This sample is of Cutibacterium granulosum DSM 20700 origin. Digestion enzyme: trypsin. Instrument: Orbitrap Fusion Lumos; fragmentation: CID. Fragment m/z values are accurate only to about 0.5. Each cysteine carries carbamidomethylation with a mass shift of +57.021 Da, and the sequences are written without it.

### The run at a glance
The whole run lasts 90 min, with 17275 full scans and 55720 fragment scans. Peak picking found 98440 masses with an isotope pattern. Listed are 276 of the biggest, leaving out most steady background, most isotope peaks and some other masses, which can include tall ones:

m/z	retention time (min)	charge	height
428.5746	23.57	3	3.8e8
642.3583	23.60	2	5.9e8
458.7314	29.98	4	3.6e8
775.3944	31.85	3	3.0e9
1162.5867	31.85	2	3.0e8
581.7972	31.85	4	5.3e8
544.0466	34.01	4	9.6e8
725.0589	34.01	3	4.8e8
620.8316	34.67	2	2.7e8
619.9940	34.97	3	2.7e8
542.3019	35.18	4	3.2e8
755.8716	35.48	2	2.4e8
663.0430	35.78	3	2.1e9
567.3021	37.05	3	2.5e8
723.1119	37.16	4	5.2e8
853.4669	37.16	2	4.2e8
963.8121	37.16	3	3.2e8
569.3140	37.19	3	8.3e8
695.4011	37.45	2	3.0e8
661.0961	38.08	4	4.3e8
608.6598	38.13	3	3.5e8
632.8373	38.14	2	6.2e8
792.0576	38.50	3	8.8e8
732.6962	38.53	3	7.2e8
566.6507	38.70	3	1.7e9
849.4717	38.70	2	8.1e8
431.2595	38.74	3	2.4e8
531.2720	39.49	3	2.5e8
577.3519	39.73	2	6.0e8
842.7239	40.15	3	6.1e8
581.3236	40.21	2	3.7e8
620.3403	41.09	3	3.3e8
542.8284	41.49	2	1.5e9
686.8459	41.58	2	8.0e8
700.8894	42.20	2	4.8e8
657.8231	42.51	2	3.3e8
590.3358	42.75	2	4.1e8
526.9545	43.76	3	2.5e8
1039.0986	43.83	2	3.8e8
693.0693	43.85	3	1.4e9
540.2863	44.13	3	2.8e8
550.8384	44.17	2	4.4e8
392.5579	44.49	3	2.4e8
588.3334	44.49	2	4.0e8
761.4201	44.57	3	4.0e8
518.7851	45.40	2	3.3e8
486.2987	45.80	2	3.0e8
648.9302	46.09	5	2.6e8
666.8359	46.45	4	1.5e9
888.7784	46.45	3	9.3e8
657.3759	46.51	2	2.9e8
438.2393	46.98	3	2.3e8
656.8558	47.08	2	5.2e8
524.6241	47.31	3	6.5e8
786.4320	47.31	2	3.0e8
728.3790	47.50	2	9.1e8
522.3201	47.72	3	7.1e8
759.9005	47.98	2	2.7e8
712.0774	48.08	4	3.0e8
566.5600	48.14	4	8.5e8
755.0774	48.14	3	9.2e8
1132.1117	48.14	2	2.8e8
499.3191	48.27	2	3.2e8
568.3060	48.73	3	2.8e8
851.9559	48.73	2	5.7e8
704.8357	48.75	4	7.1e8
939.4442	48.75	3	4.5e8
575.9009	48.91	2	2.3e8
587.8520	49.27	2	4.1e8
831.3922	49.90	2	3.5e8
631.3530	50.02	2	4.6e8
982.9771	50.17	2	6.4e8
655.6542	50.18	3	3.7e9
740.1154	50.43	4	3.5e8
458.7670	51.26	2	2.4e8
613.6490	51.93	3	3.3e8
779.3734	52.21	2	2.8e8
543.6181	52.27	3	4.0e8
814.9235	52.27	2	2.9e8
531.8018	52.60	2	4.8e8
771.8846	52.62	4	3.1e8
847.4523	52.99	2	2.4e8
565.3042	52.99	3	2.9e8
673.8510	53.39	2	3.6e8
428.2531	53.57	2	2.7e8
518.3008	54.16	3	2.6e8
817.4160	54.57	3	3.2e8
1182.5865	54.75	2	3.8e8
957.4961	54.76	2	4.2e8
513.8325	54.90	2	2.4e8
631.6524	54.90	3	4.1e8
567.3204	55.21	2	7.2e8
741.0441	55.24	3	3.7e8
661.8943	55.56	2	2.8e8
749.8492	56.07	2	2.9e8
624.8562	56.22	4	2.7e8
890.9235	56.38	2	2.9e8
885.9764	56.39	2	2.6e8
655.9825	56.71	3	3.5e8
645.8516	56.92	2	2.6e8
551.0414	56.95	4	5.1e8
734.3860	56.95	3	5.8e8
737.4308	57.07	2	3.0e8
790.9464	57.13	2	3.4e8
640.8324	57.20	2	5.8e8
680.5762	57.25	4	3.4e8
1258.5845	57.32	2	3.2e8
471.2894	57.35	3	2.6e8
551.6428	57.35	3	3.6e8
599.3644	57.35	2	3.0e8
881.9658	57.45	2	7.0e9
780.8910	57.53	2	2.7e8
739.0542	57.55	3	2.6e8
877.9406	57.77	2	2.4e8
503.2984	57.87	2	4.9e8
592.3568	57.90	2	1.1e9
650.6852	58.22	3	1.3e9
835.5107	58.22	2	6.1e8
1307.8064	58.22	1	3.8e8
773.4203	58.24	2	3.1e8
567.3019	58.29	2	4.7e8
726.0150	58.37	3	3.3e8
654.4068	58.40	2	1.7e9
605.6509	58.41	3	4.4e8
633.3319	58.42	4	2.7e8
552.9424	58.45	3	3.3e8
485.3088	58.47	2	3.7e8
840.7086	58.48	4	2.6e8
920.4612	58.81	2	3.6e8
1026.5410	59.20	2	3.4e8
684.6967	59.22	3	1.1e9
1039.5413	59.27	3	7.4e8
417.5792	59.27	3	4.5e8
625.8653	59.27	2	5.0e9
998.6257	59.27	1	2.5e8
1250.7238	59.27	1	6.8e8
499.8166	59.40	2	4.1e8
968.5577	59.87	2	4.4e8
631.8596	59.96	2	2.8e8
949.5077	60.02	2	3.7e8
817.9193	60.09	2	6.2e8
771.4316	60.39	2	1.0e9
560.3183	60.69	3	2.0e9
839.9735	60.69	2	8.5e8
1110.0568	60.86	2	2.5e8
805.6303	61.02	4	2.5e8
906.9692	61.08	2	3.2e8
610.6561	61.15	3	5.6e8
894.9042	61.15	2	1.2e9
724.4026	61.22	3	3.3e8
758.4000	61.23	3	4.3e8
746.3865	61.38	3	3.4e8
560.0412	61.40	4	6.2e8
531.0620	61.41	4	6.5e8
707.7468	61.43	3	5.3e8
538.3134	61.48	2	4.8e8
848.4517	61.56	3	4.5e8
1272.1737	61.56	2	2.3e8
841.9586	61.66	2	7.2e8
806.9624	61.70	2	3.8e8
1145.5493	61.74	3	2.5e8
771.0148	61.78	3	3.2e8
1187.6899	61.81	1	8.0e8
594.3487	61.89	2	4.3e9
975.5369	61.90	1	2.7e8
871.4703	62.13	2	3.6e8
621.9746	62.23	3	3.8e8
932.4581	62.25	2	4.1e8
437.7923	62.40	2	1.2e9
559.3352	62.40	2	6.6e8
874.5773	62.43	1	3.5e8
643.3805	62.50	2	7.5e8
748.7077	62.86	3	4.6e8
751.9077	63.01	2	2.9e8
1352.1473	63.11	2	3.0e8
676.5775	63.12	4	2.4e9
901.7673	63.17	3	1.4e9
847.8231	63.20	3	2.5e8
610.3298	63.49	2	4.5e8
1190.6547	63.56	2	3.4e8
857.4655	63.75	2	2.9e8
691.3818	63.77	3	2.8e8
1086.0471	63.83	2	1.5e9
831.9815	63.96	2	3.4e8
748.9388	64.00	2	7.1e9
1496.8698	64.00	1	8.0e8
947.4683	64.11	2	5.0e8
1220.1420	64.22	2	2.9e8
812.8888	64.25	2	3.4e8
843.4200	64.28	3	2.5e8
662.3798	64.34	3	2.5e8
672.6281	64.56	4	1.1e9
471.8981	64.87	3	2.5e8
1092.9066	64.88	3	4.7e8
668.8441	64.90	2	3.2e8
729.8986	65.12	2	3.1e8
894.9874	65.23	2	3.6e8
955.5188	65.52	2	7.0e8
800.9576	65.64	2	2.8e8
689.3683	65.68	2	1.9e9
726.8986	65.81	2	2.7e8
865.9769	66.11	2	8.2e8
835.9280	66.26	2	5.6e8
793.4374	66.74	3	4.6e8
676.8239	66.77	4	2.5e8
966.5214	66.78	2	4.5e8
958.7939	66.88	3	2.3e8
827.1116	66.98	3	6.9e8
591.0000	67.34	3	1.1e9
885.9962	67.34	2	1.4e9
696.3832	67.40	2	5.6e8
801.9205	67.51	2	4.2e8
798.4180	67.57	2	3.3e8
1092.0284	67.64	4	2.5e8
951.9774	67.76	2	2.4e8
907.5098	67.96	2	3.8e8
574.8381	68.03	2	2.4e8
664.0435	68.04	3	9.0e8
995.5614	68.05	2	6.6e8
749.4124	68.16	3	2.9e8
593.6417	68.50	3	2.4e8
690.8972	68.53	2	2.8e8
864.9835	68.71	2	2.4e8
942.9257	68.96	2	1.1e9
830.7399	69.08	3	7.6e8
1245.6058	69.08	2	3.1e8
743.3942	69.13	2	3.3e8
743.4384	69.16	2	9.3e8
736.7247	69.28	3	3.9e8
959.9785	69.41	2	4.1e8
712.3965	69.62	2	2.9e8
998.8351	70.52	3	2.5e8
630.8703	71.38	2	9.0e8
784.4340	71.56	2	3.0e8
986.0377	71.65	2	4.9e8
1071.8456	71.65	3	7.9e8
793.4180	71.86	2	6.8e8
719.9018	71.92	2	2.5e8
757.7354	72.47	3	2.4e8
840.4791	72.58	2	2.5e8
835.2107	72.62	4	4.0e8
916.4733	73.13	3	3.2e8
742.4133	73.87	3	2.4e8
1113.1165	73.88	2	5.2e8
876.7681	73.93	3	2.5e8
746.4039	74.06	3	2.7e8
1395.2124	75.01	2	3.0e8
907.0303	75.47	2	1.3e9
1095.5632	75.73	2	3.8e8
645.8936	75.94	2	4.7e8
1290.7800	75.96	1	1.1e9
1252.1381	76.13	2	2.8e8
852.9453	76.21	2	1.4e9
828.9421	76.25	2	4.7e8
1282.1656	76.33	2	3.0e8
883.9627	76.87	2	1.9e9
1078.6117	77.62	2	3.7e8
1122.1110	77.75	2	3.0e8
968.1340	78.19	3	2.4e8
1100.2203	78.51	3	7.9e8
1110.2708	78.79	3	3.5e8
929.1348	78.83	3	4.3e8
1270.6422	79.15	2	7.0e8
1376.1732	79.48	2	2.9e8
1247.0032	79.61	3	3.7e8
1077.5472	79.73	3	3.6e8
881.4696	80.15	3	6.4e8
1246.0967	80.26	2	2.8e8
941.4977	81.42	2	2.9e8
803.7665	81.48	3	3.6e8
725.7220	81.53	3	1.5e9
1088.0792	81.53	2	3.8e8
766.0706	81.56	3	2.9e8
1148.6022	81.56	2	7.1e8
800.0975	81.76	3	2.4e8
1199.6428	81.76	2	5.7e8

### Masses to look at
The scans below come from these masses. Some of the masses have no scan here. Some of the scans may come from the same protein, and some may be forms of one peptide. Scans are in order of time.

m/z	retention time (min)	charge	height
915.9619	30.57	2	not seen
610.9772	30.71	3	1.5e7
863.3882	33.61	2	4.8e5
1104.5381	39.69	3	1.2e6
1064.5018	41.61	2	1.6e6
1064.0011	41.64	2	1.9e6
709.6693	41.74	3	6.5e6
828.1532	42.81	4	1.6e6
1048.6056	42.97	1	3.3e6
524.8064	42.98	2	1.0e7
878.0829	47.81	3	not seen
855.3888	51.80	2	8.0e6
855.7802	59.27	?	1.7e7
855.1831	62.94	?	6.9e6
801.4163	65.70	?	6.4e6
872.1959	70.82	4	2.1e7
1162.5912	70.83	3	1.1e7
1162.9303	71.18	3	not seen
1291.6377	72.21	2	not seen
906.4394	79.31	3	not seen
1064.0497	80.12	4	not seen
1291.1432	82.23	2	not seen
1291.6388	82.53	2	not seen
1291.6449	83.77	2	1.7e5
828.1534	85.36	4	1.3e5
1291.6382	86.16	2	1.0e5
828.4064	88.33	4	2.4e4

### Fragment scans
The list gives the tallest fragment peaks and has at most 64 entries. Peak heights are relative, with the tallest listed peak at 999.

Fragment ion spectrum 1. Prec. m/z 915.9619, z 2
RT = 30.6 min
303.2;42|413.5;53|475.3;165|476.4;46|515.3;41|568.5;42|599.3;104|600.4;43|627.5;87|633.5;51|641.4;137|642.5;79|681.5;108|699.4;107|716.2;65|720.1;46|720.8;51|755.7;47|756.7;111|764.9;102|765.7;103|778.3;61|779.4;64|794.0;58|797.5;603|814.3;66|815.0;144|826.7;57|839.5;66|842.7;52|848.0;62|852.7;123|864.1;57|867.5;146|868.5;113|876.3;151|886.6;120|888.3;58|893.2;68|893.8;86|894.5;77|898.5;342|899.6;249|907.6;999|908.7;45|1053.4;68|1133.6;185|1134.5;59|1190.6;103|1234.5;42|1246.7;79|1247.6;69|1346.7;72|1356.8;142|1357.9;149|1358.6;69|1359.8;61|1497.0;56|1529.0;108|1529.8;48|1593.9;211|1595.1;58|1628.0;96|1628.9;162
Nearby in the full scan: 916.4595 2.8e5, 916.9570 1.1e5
Rank 1: LFSHRPEWSTDTAVGK [confident, 99%]
Peaks accounted for:
* 303.2 = y(3)
* 475.3 = y(5)
* 476.4 = y(5) M+1
* 641.4 = b(5)
* 764.9 = b(13) 2+
* 778.3 = y(8)
* 839.5 = a(7)
* 867.5 = b(7)
* 1190.6 = y(11)
* 1346.7 = y(12)
* 1356.8 = b(11)
* 1357.9 = b(11) M+1
* 1628.0 = b(14)

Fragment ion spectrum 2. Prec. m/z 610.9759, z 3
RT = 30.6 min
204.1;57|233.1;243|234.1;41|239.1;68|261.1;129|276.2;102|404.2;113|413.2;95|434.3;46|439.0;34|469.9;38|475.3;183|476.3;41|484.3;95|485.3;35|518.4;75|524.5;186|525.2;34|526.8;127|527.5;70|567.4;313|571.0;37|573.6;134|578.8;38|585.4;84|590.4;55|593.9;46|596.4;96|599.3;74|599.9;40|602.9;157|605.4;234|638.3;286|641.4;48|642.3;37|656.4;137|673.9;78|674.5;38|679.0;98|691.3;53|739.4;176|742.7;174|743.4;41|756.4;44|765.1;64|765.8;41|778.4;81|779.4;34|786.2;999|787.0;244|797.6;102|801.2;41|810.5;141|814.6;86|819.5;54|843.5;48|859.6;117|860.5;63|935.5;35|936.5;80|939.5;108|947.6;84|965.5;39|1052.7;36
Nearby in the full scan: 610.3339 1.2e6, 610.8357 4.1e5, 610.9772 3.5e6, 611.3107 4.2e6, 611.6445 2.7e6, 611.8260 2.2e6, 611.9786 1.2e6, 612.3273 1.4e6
Same neutral mass as scan 1, in a different charge state and at about the same time. Recurring here: that scan's b(5), b(13) 2+, y(5) and y(8).
Rank 1: LFSHRPEWSTDTAVGK [confident, 99%]
Peaks accounted for:
* 204.1 = y(2)
* 233.1 = a(2)
* 261.1 = b(2)
* 434.3 = b(7) 2+
* 475.3 = y(5)
* 476.3 = y(5) M+1
* 524.5 = y(14) 3+
* 527.5 = b(8) 2+
* 567.4 = y(15)-H2O 3+
* 571.0 = b(9) 2+
* 573.6 = y(15) 3+
* 590.4 = y(6)
* 605.4 = precursor-H2O 3+
* 641.4 = b(5)
* 673.9 = y(12) 2+
* 679.0 = b(11) 2+
* 691.3 = y(7)
* 742.7 = y(13) 2+
* 765.1 = b(13) 2+
* 778.4 = y(8)
* 779.4 = y(8) M+1
* 786.2 = y(14) 2+
* 814.6 = b(14) 2+
* 859.6 = y(15) 2+

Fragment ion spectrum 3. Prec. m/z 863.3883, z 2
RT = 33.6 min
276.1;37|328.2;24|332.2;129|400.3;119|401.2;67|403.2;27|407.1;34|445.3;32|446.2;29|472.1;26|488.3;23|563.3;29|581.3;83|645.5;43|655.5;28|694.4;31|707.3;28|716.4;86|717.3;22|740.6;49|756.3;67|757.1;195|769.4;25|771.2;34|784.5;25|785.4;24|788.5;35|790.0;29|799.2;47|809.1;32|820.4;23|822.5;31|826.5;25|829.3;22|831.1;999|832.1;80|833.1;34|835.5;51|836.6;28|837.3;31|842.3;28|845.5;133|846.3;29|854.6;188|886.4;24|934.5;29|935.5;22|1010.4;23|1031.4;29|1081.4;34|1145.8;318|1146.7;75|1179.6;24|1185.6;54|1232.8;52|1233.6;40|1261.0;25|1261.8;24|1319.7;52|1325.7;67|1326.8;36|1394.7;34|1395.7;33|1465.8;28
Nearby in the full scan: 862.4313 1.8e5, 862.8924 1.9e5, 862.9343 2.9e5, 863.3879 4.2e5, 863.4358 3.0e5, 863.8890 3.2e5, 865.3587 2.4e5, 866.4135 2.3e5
Rank 1: MDCSSPNAM[Oxidation]ASLIANK [confident, 99%]
Peaks accounted for:
* 332.2 = y(3)
* 407.1 = b(3)
* 445.3 = y(4)
* 563.3 = b(5)-H2O
* 581.3 = b(5)
* 645.5 = y(6)
* 716.4 = y(7)
* 717.3 = y(7) M+1
* 740.6 = y(14) 2+
* 845.5 = y(8)-H2O
* 854.6 = precursor-H2O 2+
* 934.5 = y(9)
* 935.5 = y(9) M+1
* 1010.4 = b(9)
* 1081.4 = b(10)
* 1145.8 = y(11)
* 1146.7 = y(11) M+1
* 1232.8 = y(12)
* 1233.6 = y(12) M+1
* 1319.7 = y(13)
* 1394.7 = b(13)
* 1395.7 = b(13) M+1
* 1465.8 = b(14)

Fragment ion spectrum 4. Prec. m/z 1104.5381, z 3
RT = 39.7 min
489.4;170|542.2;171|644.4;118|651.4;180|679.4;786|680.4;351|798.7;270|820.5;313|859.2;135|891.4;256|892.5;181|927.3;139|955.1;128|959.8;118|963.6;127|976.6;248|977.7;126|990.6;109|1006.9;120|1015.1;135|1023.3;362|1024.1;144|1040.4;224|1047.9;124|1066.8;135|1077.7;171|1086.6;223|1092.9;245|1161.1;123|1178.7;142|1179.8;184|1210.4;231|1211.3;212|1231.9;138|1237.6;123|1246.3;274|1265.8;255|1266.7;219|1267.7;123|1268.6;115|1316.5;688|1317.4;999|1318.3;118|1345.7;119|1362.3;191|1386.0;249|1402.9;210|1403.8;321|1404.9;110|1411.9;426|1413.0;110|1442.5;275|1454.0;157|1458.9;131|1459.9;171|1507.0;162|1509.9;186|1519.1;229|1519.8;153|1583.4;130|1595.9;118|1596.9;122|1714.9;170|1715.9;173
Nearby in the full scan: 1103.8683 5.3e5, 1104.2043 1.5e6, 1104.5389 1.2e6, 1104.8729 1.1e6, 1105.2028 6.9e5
Rank 1: no confident match

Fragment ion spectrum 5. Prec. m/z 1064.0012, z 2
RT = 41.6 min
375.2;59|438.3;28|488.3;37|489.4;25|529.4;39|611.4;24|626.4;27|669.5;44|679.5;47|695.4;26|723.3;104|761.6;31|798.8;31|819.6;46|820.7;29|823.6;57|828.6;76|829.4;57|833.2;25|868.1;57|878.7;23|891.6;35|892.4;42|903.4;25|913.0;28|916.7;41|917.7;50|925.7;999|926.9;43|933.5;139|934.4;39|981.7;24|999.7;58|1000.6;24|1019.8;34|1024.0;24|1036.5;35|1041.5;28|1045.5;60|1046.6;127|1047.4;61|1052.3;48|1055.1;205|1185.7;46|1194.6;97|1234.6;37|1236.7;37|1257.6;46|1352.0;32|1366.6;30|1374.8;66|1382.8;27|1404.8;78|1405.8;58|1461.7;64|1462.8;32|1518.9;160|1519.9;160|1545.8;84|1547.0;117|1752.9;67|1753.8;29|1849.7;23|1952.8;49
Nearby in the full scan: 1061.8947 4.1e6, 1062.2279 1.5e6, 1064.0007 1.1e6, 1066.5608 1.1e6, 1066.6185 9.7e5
Rank 1: YNPPHGGPASTDATSWIAER [confident, 99%]
Peaks accounted for:
* 488.3 = y(4)
* 695.4 = a(7)
* 723.3 = b(7)
* 828.6 = y(16) 2+
* 891.6 = b(9)
* 925.7 = y(18) 2+
* 933.5 = y(8)
* 934.4 = y(8) M+1
* 1055.1 = precursor-H2O 2+
* 1194.6 = b(12)
* 1236.7 = y(11)
* 1366.6 = b(14)
* 1404.8 = y(13)
* 1405.8 = y(13) M+1
* 1461.7 = y(14)
* 1462.8 = y(14) M+1
* 1518.9 = y(15)
* 1519.9 = y(15) M+1
* 1952.8 = b(19)

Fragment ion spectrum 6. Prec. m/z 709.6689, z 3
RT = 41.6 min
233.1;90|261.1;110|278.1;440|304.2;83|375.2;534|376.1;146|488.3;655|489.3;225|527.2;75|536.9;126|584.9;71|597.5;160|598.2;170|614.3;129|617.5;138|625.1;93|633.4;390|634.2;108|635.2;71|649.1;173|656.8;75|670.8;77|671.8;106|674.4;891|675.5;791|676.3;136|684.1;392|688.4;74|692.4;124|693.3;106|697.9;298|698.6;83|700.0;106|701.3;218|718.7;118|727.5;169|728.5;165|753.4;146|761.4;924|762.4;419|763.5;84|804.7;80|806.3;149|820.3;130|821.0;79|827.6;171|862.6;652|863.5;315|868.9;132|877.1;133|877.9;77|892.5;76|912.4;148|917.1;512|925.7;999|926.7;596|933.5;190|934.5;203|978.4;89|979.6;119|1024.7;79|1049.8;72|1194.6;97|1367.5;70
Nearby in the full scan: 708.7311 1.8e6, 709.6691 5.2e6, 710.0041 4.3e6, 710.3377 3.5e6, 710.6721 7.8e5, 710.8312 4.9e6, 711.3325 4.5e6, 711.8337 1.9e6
The same neutral mass as scan 5, in a different charge state and at about the same time. The peaks in common include that scan's b(12), y(4), y(8) and y(18) 2+.
Rank 1: YNPPHGGPASTDATSWIAER [confident, 99%]
Peaks accounted for:
* 261.1 = b(2)-NH3
* 278.1 = b(2)
* 304.2 = y(2)
* 375.2 = y(3) or b(3)
* 488.3 = y(4)
* 489.3 = y(4) M+1
* 584.9 = y(17) 3+
* 598.2 = b(12) 2+
* 617.5 = y(18) 3+
* 633.4 = b(13) 2+
* 674.4 = y(5)
* 684.1 = b(14) 2+
* 727.5 = b(15) 2+
* 761.4 = y(6)
* 762.4 = y(6) M+1
* 820.3 = b(8) or b(16) 2+
* 862.6 = y(7)
* 863.5 = y(7) M+1
* 877.1 = y(17) 2+ or b(17) 2+
* 912.4 = b(18) 2+
* 925.7 = y(18) 2+
* 933.5 = y(8)
* 978.4 = b(10)
* 1194.6 = b(12)

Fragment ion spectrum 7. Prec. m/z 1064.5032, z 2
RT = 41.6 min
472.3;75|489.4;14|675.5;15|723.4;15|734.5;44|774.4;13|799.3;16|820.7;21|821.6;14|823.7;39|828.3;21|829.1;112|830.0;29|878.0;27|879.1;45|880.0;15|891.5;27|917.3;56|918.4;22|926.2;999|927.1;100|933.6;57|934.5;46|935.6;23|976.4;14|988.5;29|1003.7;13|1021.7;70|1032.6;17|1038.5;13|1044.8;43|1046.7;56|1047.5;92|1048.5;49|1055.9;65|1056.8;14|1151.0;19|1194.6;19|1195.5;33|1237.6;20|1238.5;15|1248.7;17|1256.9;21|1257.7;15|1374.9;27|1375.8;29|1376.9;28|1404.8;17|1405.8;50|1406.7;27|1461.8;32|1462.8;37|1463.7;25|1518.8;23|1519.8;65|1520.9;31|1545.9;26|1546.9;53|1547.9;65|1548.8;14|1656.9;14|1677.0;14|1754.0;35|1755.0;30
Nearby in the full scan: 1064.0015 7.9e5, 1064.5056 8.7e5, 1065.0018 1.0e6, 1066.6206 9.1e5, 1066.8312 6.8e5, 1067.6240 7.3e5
Rank 1: YNPPHGGPASTDATSWIAER via the M+1 peak [probable, 85%]; alternatively anything else [unlikely, 15%]
Peaks accounted for:
* 472.3 = b(4)
* 891.5 = b(9)
* 933.6 = y(8)
* 1194.6 = b(12)
* 1461.8 = y(14)
* 1518.8 = y(15)

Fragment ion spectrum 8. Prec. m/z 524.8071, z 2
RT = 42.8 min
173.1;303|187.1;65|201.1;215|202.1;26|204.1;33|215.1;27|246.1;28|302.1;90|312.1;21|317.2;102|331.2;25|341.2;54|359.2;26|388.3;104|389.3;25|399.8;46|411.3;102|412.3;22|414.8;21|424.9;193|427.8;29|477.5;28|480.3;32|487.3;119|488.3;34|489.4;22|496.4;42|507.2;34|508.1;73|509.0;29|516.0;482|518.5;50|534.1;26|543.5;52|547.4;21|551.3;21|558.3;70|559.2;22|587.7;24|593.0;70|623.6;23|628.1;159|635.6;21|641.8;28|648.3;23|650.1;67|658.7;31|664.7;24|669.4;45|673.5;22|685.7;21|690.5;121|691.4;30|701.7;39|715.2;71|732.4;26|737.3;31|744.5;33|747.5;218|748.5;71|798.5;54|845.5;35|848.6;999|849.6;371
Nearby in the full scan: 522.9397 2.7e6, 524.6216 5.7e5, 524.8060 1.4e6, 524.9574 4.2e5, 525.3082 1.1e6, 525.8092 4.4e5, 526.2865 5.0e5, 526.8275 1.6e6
Rank 1: SITGPLYIGK [confident, 99%]
Peaks accounted for:
* 173.1 = a(2)
* 187.1 = y(2)-NH3
* 201.1 = b(2)
* 204.1 = y(2)
* 302.1 = b(3)
* 317.2 = y(3)
* 331.2 = a(4)
* 341.2 = b(4)-H2O
* 359.2 = b(4)
* 424.9 = y(8) 2+
* 480.3 = y(4)
* 516.0 = precursor-H2O 2+
* 551.3 = b(6)-H2O
* 690.5 = y(6)
* 691.4 = y(6) M+1
* 732.4 = b(7)
* 747.5 = y(7)
* 748.5 = y(7) M+1
* 845.5 = b(8)
* 848.6 = y(8)
* 849.6 = y(8) M+1

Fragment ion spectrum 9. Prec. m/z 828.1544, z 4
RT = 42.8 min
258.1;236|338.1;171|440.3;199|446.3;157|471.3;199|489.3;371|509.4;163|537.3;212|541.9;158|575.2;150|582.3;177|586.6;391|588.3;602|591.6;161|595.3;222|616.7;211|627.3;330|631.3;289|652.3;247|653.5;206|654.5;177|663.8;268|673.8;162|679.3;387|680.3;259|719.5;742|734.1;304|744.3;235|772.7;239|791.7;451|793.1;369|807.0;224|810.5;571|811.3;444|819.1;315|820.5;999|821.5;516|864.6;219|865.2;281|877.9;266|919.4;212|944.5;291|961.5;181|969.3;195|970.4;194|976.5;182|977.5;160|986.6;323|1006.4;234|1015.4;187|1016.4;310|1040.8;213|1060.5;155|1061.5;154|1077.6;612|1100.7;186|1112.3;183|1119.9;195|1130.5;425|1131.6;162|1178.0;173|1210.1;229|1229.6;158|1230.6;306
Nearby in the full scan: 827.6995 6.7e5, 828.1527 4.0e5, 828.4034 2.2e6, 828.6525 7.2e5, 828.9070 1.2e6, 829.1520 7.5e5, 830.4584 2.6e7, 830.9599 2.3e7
Rank 1: unassigned

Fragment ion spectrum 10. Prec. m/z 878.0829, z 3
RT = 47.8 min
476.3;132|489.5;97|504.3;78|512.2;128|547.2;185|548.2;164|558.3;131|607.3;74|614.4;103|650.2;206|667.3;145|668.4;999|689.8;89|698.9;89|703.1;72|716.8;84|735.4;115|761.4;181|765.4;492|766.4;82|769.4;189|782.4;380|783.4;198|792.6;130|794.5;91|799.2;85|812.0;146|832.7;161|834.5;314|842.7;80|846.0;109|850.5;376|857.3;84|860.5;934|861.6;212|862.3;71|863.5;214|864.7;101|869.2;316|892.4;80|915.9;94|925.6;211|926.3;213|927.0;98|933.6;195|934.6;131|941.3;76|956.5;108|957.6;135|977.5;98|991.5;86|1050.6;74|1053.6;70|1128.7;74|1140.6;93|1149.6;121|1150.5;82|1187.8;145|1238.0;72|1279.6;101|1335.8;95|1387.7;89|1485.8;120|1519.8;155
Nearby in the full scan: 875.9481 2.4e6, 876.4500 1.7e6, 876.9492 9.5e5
Rank 1: DGGFKYNPPHGGPASTDATSWIAER via the M+1 peak [possible, 55%]; alternatively DGGFKYN[Deamidated]PPHGGPASTDATSWIAER [unlikely, 35%]
Peaks accounted for, assuming the first:
* 614.4 = b(12) 2+
* 668.4 = b(6)
* 703.1 = y(13) 2+
* 761.4 = y(6)
* 765.4 = b(7)-NH3
* 766.4 = b(7)-NH3 M+1
* 782.4 = b(7)
* 783.4 = b(7) M+1
* 792.6 = b(16) 2+
* 925.6 = y(18) 2+
* 927.0 = b(19)-H2O 2+
* 933.6 = y(8)
* 934.6 = y(8) M+1
* 1149.6 = y(10)
* 1150.5 = y(10) M+1

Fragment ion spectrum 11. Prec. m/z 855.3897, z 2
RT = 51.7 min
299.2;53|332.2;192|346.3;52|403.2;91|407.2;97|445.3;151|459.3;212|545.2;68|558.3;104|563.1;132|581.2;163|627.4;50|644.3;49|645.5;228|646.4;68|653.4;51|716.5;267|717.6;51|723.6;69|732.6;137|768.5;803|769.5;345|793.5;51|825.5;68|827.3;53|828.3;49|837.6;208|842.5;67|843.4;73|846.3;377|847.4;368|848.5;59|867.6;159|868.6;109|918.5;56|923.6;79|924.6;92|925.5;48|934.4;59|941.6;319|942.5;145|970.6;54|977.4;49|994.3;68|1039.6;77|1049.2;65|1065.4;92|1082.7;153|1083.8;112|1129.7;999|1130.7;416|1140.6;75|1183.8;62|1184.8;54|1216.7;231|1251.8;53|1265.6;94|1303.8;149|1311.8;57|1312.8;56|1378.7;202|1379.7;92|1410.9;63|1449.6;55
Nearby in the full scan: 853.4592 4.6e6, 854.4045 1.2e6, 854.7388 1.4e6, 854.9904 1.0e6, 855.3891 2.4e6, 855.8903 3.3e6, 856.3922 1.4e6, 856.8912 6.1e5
Compared with scan 3, this peptide measures about 16.00 Da lighter. Shared peaks include scan 3's b(3), b(5), y(3), y(4), y(6) and y(7). Moved by the same mass: that scan's b(9) to 994.3, b(10) to 1065.4, b(13) to 1378.7, b(14) to 1449.6, y(9) to 918.5.
Rank 1: MDCSSPNAMASLIANK [confident, 99%]
Peaks accounted for:
* 332.2 = y(3)
* 407.2 = b(3)
* 445.3 = y(4)
* 558.3 = y(5)
* 563.1 = b(5)-H2O
* 581.2 = b(5)
* 627.4 = y(6)-H2O
* 645.5 = y(6)
* 646.4 = y(6) M+1
* 716.5 = y(7)
* 717.6 = y(7) M+1
* 732.6 = y(14) 2+
* 846.3 = precursor-H2O 2+
* 918.5 = y(9)
* 977.4 = b(9)-NH3
* 994.3 = b(9)
* 1065.4 = b(10)
* 1129.7 = y(11)
* 1130.7 = y(11) M+1
* 1216.7 = y(12)
* 1265.6 = b(12)
* 1303.8 = y(13)
* 1378.7 = b(13)
* 1379.7 = b(13) M+1
* 1449.6 = b(14)

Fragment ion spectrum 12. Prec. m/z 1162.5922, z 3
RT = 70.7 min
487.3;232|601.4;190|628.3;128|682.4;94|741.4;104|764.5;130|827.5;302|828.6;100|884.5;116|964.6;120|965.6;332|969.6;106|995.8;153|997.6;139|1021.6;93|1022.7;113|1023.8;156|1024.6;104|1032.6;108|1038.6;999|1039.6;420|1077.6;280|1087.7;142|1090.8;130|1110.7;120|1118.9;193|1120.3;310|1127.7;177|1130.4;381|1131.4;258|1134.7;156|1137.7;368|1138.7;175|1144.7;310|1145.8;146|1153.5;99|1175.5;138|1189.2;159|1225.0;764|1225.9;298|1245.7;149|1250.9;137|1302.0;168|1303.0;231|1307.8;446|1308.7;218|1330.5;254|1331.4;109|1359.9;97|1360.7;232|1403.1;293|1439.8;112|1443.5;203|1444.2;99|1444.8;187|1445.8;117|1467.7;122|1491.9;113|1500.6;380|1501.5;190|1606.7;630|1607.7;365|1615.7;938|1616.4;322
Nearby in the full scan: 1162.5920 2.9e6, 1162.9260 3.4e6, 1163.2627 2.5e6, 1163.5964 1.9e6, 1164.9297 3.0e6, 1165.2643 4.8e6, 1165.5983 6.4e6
Rank 1: AGKPAQESDLIDVDALLAAYHGIVPNPENPDQK [confident, 99%]
Peaks accounted for:
* 487.3 = y(4)
* 601.4 = y(5)
* 682.4 = b(7)
* 827.5 = y(7)
* 828.6 = y(7) M+1
* 884.5 = b(9)
* 969.6 = a(10)
* 997.6 = b(10)
* 1038.6 = y(9)
* 1039.6 = y(9) M+1
* 1077.6 = y(30) 3+
* 1110.7 = b(11)
* 1118.9 = b(22) 2+
* 1120.3 = y(31) 3+
* 1137.7 = y(10)
* 1138.7 = y(10) M+1
* 1175.5 = b(23) 2+
* 1225.0 = b(24) 2+
* 1302.0 = y(24) 2+
* 1307.8 = y(12)
* 1308.7 = y(12) M+1
* 1330.5 = b(26) 2+
* 1403.1 = y(26) 2+
* 1439.8 = b(14)
* 1443.5 = b(28) 2+
* 1444.8 = y(13)
* 1445.8 = y(13) M+1
* 1467.7 = y(27) 2+
* 1500.6 = b(29) 2+
* 1606.7 = b(31) 2+
* 1615.7 = y(30) 2+

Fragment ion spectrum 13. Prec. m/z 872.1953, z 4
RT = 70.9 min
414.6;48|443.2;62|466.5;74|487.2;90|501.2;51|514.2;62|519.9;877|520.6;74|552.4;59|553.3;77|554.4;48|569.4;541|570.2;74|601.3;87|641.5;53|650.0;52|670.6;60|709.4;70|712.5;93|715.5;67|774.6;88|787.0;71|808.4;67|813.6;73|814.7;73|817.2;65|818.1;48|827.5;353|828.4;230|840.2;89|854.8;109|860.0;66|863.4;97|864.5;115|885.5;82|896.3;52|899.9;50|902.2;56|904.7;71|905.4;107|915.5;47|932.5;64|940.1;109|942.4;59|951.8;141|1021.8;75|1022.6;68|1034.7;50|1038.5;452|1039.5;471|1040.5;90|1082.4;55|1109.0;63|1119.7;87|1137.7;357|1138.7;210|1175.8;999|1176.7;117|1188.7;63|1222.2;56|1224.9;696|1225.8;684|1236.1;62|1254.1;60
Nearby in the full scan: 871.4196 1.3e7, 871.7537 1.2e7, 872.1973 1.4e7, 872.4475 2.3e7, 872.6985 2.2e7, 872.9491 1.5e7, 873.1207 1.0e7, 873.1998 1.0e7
Same neutral mass as scan 12, in a different charge state and at about the same time. The peaks in common include that scan's b(24) 2+, y(4), y(5), y(7), y(9) and y(10).
Rank 1: AGKPAQESDLIDVDALLAAYHGIVPNPENPDQK [probable, 90%]
Peaks accounted for:
* 487.2 = y(4)
* 519.9 = y(9) 2+
* 553.3 = b(6)
* 569.4 = y(10) 2+
* 601.3 = y(5)
* 827.5 = y(7)
* 828.4 = y(7) M+1
* 840.2 = y(15) 2+
* 904.7 = b(18) 2+
* 940.1 = b(19) 2+
* 1038.5 = y(9)
* 1119.7 = y(10)-H2O
* 1137.7 = y(10)
* 1138.7 = y(10) M+1
* 1188.7 = y(22) 2+
* 1224.9 = b(24) 2+

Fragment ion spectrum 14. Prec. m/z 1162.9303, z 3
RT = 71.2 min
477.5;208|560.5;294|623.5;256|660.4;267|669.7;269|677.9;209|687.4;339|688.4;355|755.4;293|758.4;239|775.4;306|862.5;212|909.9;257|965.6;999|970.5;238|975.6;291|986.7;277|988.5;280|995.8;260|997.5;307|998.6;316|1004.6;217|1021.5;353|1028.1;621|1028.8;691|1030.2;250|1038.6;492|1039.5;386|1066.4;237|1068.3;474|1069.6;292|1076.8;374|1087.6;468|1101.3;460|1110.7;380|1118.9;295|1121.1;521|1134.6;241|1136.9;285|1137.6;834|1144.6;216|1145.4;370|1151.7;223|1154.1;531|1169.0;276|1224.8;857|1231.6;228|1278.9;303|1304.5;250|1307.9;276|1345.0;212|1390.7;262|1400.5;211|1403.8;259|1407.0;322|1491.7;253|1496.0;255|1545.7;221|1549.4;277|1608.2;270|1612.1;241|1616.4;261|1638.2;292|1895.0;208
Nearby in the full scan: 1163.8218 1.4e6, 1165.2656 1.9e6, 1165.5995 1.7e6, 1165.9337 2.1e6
Rank 1: AGKPAQESDLIDVDALLAAYHGIVPNPENPDQK via the M+1 peak [probable, 90%]
Peaks accounted for:
* 988.5 = y(18) 2+
* 997.5 = b(10)
* 1021.5 = b(20) 2+ or y(28) 3+
* 1038.6 = y(9)
* 1039.5 = y(9) M+1
* 1110.7 = b(11)
* 1118.9 = b(22) 2+
* 1137.6 = y(10)
* 1224.8 = b(24) 2+
* 1307.9 = y(12)

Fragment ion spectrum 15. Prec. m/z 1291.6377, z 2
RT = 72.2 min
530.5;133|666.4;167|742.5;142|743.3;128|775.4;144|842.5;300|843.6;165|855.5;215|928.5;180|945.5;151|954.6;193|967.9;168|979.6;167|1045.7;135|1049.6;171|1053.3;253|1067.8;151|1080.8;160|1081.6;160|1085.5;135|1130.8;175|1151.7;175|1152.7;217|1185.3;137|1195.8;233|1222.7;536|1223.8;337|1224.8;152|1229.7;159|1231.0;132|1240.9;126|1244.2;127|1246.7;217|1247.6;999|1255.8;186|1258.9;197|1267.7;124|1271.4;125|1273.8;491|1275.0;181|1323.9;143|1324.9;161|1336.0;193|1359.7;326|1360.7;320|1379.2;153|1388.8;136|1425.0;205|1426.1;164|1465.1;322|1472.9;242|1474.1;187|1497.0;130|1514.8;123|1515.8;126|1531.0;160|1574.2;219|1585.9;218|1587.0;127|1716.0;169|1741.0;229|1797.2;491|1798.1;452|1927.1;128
Rank 1: GSAFDGAFN[Deamidated]ELHIAATTQAIVEYR [likely, 65%]; alternatively GSAFDGAFNELHIAATTQAIVEYR via the M+1 peak [unlikely, 20%]; alternatively anything else [unlikely, 15%]
Peaks accounted for, assuming the first:
* 979.6 = y(8)
* 1053.3 = y(19) 2+
* 1080.8 = y(9)
* 1151.7 = y(10)
* 1222.7 = y(11)
* 1223.8 = y(11) M+1
* 1229.7 = b(12)-H2O
* 1247.6 = b(12)
* 1472.9 = y(13)
* 1474.1 = y(13) M+1
* 1585.9 = y(14)
* 1587.0 = y(14) M+1

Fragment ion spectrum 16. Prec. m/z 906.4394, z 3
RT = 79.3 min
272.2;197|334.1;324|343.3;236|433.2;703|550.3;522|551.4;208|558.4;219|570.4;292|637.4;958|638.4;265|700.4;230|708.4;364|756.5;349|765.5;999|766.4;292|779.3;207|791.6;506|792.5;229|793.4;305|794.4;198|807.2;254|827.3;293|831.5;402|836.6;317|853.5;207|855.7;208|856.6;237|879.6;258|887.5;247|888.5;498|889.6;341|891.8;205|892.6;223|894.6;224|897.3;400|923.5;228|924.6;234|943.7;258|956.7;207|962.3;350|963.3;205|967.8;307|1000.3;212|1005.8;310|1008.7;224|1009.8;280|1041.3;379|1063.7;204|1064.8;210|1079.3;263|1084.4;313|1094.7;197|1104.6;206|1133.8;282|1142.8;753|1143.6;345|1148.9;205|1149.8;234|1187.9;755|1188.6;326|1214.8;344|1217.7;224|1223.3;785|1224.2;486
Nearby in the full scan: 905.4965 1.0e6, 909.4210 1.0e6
Rank 1: WFVPGLMSGELGFGGEESAGASFLDR via the M+1 peak [probable, 90%]
Peaks accounted for:
* 272.2 = y(2)-H2O
* 334.1 = b(2)
* 433.2 = b(3)
* 550.3 = y(4)
* 551.4 = y(4) M+1
* 637.4 = y(5)
* 638.4 = y(5) M+1
* 700.4 = b(6)
* 708.4 = y(6)
* 765.5 = y(7)
* 766.4 = y(7) M+1
* 807.2 = y(16) 2+
* 831.5 = b(7)
* 836.6 = y(8)
* 888.5 = b(17)-H2O 2+
* 897.3 = b(17) 2+
* 923.5 = y(9)
* 943.7 = y(19) 2+
* 1084.4 = b(22) 2+
* 1104.6 = b(10)
* 1142.8 = y(23) 2+
* 1217.7 = b(11)

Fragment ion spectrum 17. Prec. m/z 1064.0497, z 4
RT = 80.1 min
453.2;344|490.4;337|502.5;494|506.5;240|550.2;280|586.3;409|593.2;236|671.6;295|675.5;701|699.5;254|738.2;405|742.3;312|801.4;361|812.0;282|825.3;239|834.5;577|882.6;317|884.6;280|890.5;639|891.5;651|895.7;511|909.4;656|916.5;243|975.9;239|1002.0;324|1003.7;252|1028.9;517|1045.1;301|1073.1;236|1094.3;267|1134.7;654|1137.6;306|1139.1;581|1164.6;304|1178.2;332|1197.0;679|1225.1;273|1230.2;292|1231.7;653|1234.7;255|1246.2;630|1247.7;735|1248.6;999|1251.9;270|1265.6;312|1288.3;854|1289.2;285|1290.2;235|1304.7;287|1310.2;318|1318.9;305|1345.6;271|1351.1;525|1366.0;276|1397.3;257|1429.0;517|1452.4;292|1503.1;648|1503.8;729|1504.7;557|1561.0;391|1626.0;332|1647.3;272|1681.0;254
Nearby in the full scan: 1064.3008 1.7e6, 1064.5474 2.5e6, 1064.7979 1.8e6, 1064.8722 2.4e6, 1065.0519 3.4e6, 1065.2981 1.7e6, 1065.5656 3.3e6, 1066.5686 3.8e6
Rank 1: HGIVTPDLGLMNPNAFLAVAINYLFSHRPEWSTDTAVGK via the M+1 peak [probable, 85%]; alternatively anything else [unlikely, 15%]
Peaks accounted for:
* 490.4 = b(5)-H2O
* 502.5 = b(10) 2+
* 890.5 = b(9)
* 1003.7 = b(10)
* 1073.1 = b(21) 2+
* 1134.7 = b(11)
* 1231.7 = y(22) 2+
* 1248.6 = b(12)
* 1288.3 = y(23) 2+
* 1345.6 = b(13)
* 1397.3 = y(25) 2+
* 1503.1 = y(27) 2+

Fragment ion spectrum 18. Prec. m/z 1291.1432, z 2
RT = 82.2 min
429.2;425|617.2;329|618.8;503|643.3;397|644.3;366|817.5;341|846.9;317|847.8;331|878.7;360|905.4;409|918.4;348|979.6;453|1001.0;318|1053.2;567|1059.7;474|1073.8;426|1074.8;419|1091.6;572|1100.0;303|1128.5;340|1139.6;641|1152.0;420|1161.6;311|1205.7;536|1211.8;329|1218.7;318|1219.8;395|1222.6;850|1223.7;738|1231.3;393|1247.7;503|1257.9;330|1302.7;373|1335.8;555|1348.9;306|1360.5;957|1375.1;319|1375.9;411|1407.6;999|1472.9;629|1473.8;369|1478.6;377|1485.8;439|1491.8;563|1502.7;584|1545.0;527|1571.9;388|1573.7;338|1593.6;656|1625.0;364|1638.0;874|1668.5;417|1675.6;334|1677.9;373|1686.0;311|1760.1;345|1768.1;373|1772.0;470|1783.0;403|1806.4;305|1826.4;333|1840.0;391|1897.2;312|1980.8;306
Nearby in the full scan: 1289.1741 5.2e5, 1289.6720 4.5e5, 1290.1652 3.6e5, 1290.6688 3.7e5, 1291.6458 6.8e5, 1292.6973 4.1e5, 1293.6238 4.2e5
Rank 1: GSAFDGAFNELHIAATTQAIVEYR [probable, 85%]; alternatively anything else [unlikely, 15%]
Peaks accounted for:
* 979.6 = y(8)
* 1222.6 = y(11)
* 1223.7 = y(11) M+1
* 1335.8 = y(12)
* 1472.9 = y(13)
* 1473.8 = y(13) M+1

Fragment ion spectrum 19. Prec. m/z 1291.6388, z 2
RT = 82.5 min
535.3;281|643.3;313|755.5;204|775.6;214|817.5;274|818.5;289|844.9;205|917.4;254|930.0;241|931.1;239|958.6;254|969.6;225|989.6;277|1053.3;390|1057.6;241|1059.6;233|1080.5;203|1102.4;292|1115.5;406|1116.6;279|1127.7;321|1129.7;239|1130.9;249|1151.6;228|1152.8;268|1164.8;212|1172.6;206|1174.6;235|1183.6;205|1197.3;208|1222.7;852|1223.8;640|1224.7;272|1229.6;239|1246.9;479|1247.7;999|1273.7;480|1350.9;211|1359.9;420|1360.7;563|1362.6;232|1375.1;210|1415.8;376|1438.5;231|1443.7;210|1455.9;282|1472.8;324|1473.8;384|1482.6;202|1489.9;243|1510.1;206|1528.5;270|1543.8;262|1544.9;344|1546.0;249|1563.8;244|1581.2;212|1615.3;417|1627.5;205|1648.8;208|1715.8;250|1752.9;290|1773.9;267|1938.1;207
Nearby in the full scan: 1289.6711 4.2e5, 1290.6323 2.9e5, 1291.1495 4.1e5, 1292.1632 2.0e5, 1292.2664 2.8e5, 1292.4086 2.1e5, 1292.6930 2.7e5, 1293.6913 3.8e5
Rank 1: no reliable match

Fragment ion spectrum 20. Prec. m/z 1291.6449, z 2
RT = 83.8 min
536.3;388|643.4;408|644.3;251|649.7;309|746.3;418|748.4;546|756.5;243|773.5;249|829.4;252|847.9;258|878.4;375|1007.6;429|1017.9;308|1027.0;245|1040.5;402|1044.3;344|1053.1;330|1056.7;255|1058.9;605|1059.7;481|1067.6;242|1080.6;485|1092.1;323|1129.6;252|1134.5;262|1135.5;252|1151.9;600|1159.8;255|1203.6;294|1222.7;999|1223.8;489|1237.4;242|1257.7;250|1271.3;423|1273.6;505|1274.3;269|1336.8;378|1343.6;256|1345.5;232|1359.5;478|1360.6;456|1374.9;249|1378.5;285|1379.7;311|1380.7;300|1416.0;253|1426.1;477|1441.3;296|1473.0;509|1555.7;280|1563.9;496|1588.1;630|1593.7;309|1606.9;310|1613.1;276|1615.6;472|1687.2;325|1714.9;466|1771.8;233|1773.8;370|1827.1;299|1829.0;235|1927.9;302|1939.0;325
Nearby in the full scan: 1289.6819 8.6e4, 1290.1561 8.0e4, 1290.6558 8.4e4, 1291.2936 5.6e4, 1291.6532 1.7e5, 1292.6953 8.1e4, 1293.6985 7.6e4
Rank 1: GSAFDGAFNELHIAATTQAIVEYR via the M+1 peak [likely, 75%]; alternatively GSAFDGAFN[Deamidated]ELHIAATTQAIVEYR [unlikely, 10%]; alternatively anything else [unlikely, 15%]
Peaks accounted for, assuming the first:
* 878.4 = y(7)
* 1080.6 = y(9)
* 1134.5 = y(10)-NH3
* 1222.7 = y(11)
* 1223.8 = y(11) M+1
* 1359.5 = b(13)
* 1360.6 = b(13) M+1
* 1473.0 = y(13)
* 1714.9 = y(15)
* 1829.0 = y(16)

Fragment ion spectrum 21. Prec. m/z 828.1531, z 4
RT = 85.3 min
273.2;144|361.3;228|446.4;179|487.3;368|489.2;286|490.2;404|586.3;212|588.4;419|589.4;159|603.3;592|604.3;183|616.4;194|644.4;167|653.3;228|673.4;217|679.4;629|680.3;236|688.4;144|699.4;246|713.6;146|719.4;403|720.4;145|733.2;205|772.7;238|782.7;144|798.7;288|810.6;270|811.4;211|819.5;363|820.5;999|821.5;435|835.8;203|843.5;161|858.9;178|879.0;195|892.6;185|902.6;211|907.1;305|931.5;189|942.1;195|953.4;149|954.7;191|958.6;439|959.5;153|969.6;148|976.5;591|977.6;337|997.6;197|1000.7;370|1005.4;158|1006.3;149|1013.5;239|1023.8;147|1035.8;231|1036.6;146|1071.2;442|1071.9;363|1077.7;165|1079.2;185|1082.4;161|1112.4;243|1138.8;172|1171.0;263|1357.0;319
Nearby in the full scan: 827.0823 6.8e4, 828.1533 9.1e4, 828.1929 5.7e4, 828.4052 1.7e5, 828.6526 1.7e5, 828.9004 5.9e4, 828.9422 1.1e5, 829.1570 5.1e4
Rank 1: no reliable match

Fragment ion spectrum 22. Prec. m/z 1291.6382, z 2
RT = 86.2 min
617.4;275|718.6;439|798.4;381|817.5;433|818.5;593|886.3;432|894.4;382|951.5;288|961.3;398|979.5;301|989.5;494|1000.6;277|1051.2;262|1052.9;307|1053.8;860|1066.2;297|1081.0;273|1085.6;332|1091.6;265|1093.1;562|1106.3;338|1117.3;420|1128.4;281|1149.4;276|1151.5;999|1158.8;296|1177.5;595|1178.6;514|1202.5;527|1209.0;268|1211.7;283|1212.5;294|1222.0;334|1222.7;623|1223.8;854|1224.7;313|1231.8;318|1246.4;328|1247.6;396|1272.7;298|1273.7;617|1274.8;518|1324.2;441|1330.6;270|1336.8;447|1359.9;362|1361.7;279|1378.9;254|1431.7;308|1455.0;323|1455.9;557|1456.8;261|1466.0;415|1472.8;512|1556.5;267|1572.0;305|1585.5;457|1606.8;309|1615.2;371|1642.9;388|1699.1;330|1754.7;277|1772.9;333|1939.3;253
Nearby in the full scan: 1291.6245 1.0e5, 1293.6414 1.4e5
Rank 1: GSAFDGAFNELHIAATTQAIVEYR via the M+1 peak [likely, 75%]; alternatively GSAFDGAFN[Deamidated]ELHIAATTQAIVEYR [unlikely, 5%]; alternatively anything else [unlikely, 20%]
Peaks accounted for, assuming the first:
* 979.5 = y(8)
* 1052.9 = y(19) 2+
* 1091.6 = b(11)-H2O
* 1151.5 = y(10)
* 1222.7 = y(11)
* 1246.4 = b(12)
* 1472.8 = y(13)

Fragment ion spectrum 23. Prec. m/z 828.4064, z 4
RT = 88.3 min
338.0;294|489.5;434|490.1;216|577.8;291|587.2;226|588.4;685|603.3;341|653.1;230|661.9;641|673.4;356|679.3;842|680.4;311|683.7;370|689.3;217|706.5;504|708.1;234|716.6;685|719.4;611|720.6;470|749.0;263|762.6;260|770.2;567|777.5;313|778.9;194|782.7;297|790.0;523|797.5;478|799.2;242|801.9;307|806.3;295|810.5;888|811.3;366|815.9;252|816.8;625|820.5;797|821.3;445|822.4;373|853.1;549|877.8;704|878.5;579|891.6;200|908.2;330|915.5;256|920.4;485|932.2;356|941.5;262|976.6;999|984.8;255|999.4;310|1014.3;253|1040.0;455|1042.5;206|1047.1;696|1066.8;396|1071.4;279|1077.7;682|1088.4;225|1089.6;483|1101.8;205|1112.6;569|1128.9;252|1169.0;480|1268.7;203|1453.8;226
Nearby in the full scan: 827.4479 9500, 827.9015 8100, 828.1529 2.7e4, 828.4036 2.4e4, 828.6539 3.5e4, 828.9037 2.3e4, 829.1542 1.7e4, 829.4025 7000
Rank 1: not identified

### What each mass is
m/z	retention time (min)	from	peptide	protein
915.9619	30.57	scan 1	LFSHRPEWSTDTAVGK	Phosphoglucomutase (A0A9X5R1A4)
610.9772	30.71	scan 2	LFSHRPEWSTDTAVGK	Phosphoglucomutase (A0A9X5R1A4)
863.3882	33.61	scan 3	MDCSSPNAM[Oxidation]ASLIANK	Phosphoglucomutase (A0A9X5R1A4)
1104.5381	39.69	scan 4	unknown	-
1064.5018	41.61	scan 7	YNPPHGGPASTDATSWIAER via the M+1 peak	Phosphoglucomutase (A0A9X5R1A4)
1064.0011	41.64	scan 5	YNPPHGGPASTDATSWIAER	Phosphoglucomutase (A0A9X5R1A4)
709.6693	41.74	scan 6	YNPPHGGPASTDATSWIAER	Phosphoglucomutase (A0A9X5R1A4)
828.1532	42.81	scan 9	unknown	-
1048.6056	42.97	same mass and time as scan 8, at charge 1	SITGPLYIGK	Phosphoglucomutase (A0A9X5R1A4)
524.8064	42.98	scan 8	SITGPLYIGK	Phosphoglucomutase (A0A9X5R1A4)
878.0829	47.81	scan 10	DGGFKYNPPHGGPASTDATSWIAER via the M+1 peak (uncertain)	Phosphoglucomutase (A0A9X5R1A4)
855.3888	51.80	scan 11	MDCSSPNAMASLIANK	Phosphoglucomutase (A0A9X5R1A4)
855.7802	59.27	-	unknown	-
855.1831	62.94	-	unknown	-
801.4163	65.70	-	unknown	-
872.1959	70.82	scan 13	AGKPAQESDLIDVDALLAAYHGIVPNPENPDQK	Phosphoglucomutase (A0A9X5R1A4)
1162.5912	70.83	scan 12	AGKPAQESDLIDVDALLAAYHGIVPNPENPDQK	Phosphoglucomutase (A0A9X5R1A4)
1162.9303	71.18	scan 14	AGKPAQESDLIDVDALLAAYHGIVPNPENPDQK via the M+1 peak	Phosphoglucomutase (A0A9X5R1A4)
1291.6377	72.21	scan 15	GSAFDGAFN[Deamidated]ELHIAATTQAIVEYR (uncertain)	Phosphoglucomutase (A0A9X5R1A4)
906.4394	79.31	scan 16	WFVPGLMSGELGFGGEESAGASFLDR via the M+1 peak	Phosphoglucomutase (A0A9X5R1A4)
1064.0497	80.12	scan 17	HGIVTPDLGLMNPNAFLAVAINYLFSHRPEWSTDTAVGK via the M+1 peak	Phosphoglucomutase (A0A9X5R1A4)
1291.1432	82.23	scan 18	GSAFDGAFNELHIAATTQAIVEYR	Phosphoglucomutase (A0A9X5R1A4)
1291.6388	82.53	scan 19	unknown	-
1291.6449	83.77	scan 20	GSAFDGAFNELHIAATTQAIVEYR via the M+1 peak (uncertain)	Phosphoglucomutase (A0A9X5R1A4)
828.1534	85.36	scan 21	unknown	-
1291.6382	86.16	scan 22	GSAFDGAFNELHIAATTQAIVEYR via the M+1 peak (uncertain)	Phosphoglucomutase (A0A9X5R1A4), if the peptide is right
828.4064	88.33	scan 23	unknown	-

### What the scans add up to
- Scans 1, 2, 3, 5, 6, 7, 8, 10, 11, 12, 13, 14, 15, 16, 17, 18 and 20: 9 peptides of Phosphoglucomutase (L860_03985, A0A9X5R1A4). These scans cover residues 6-38, 48-71, 75-84, 152-176, 276-291, 307-345 and 373-398 of its 542 residues. Scan 22 may belong here too.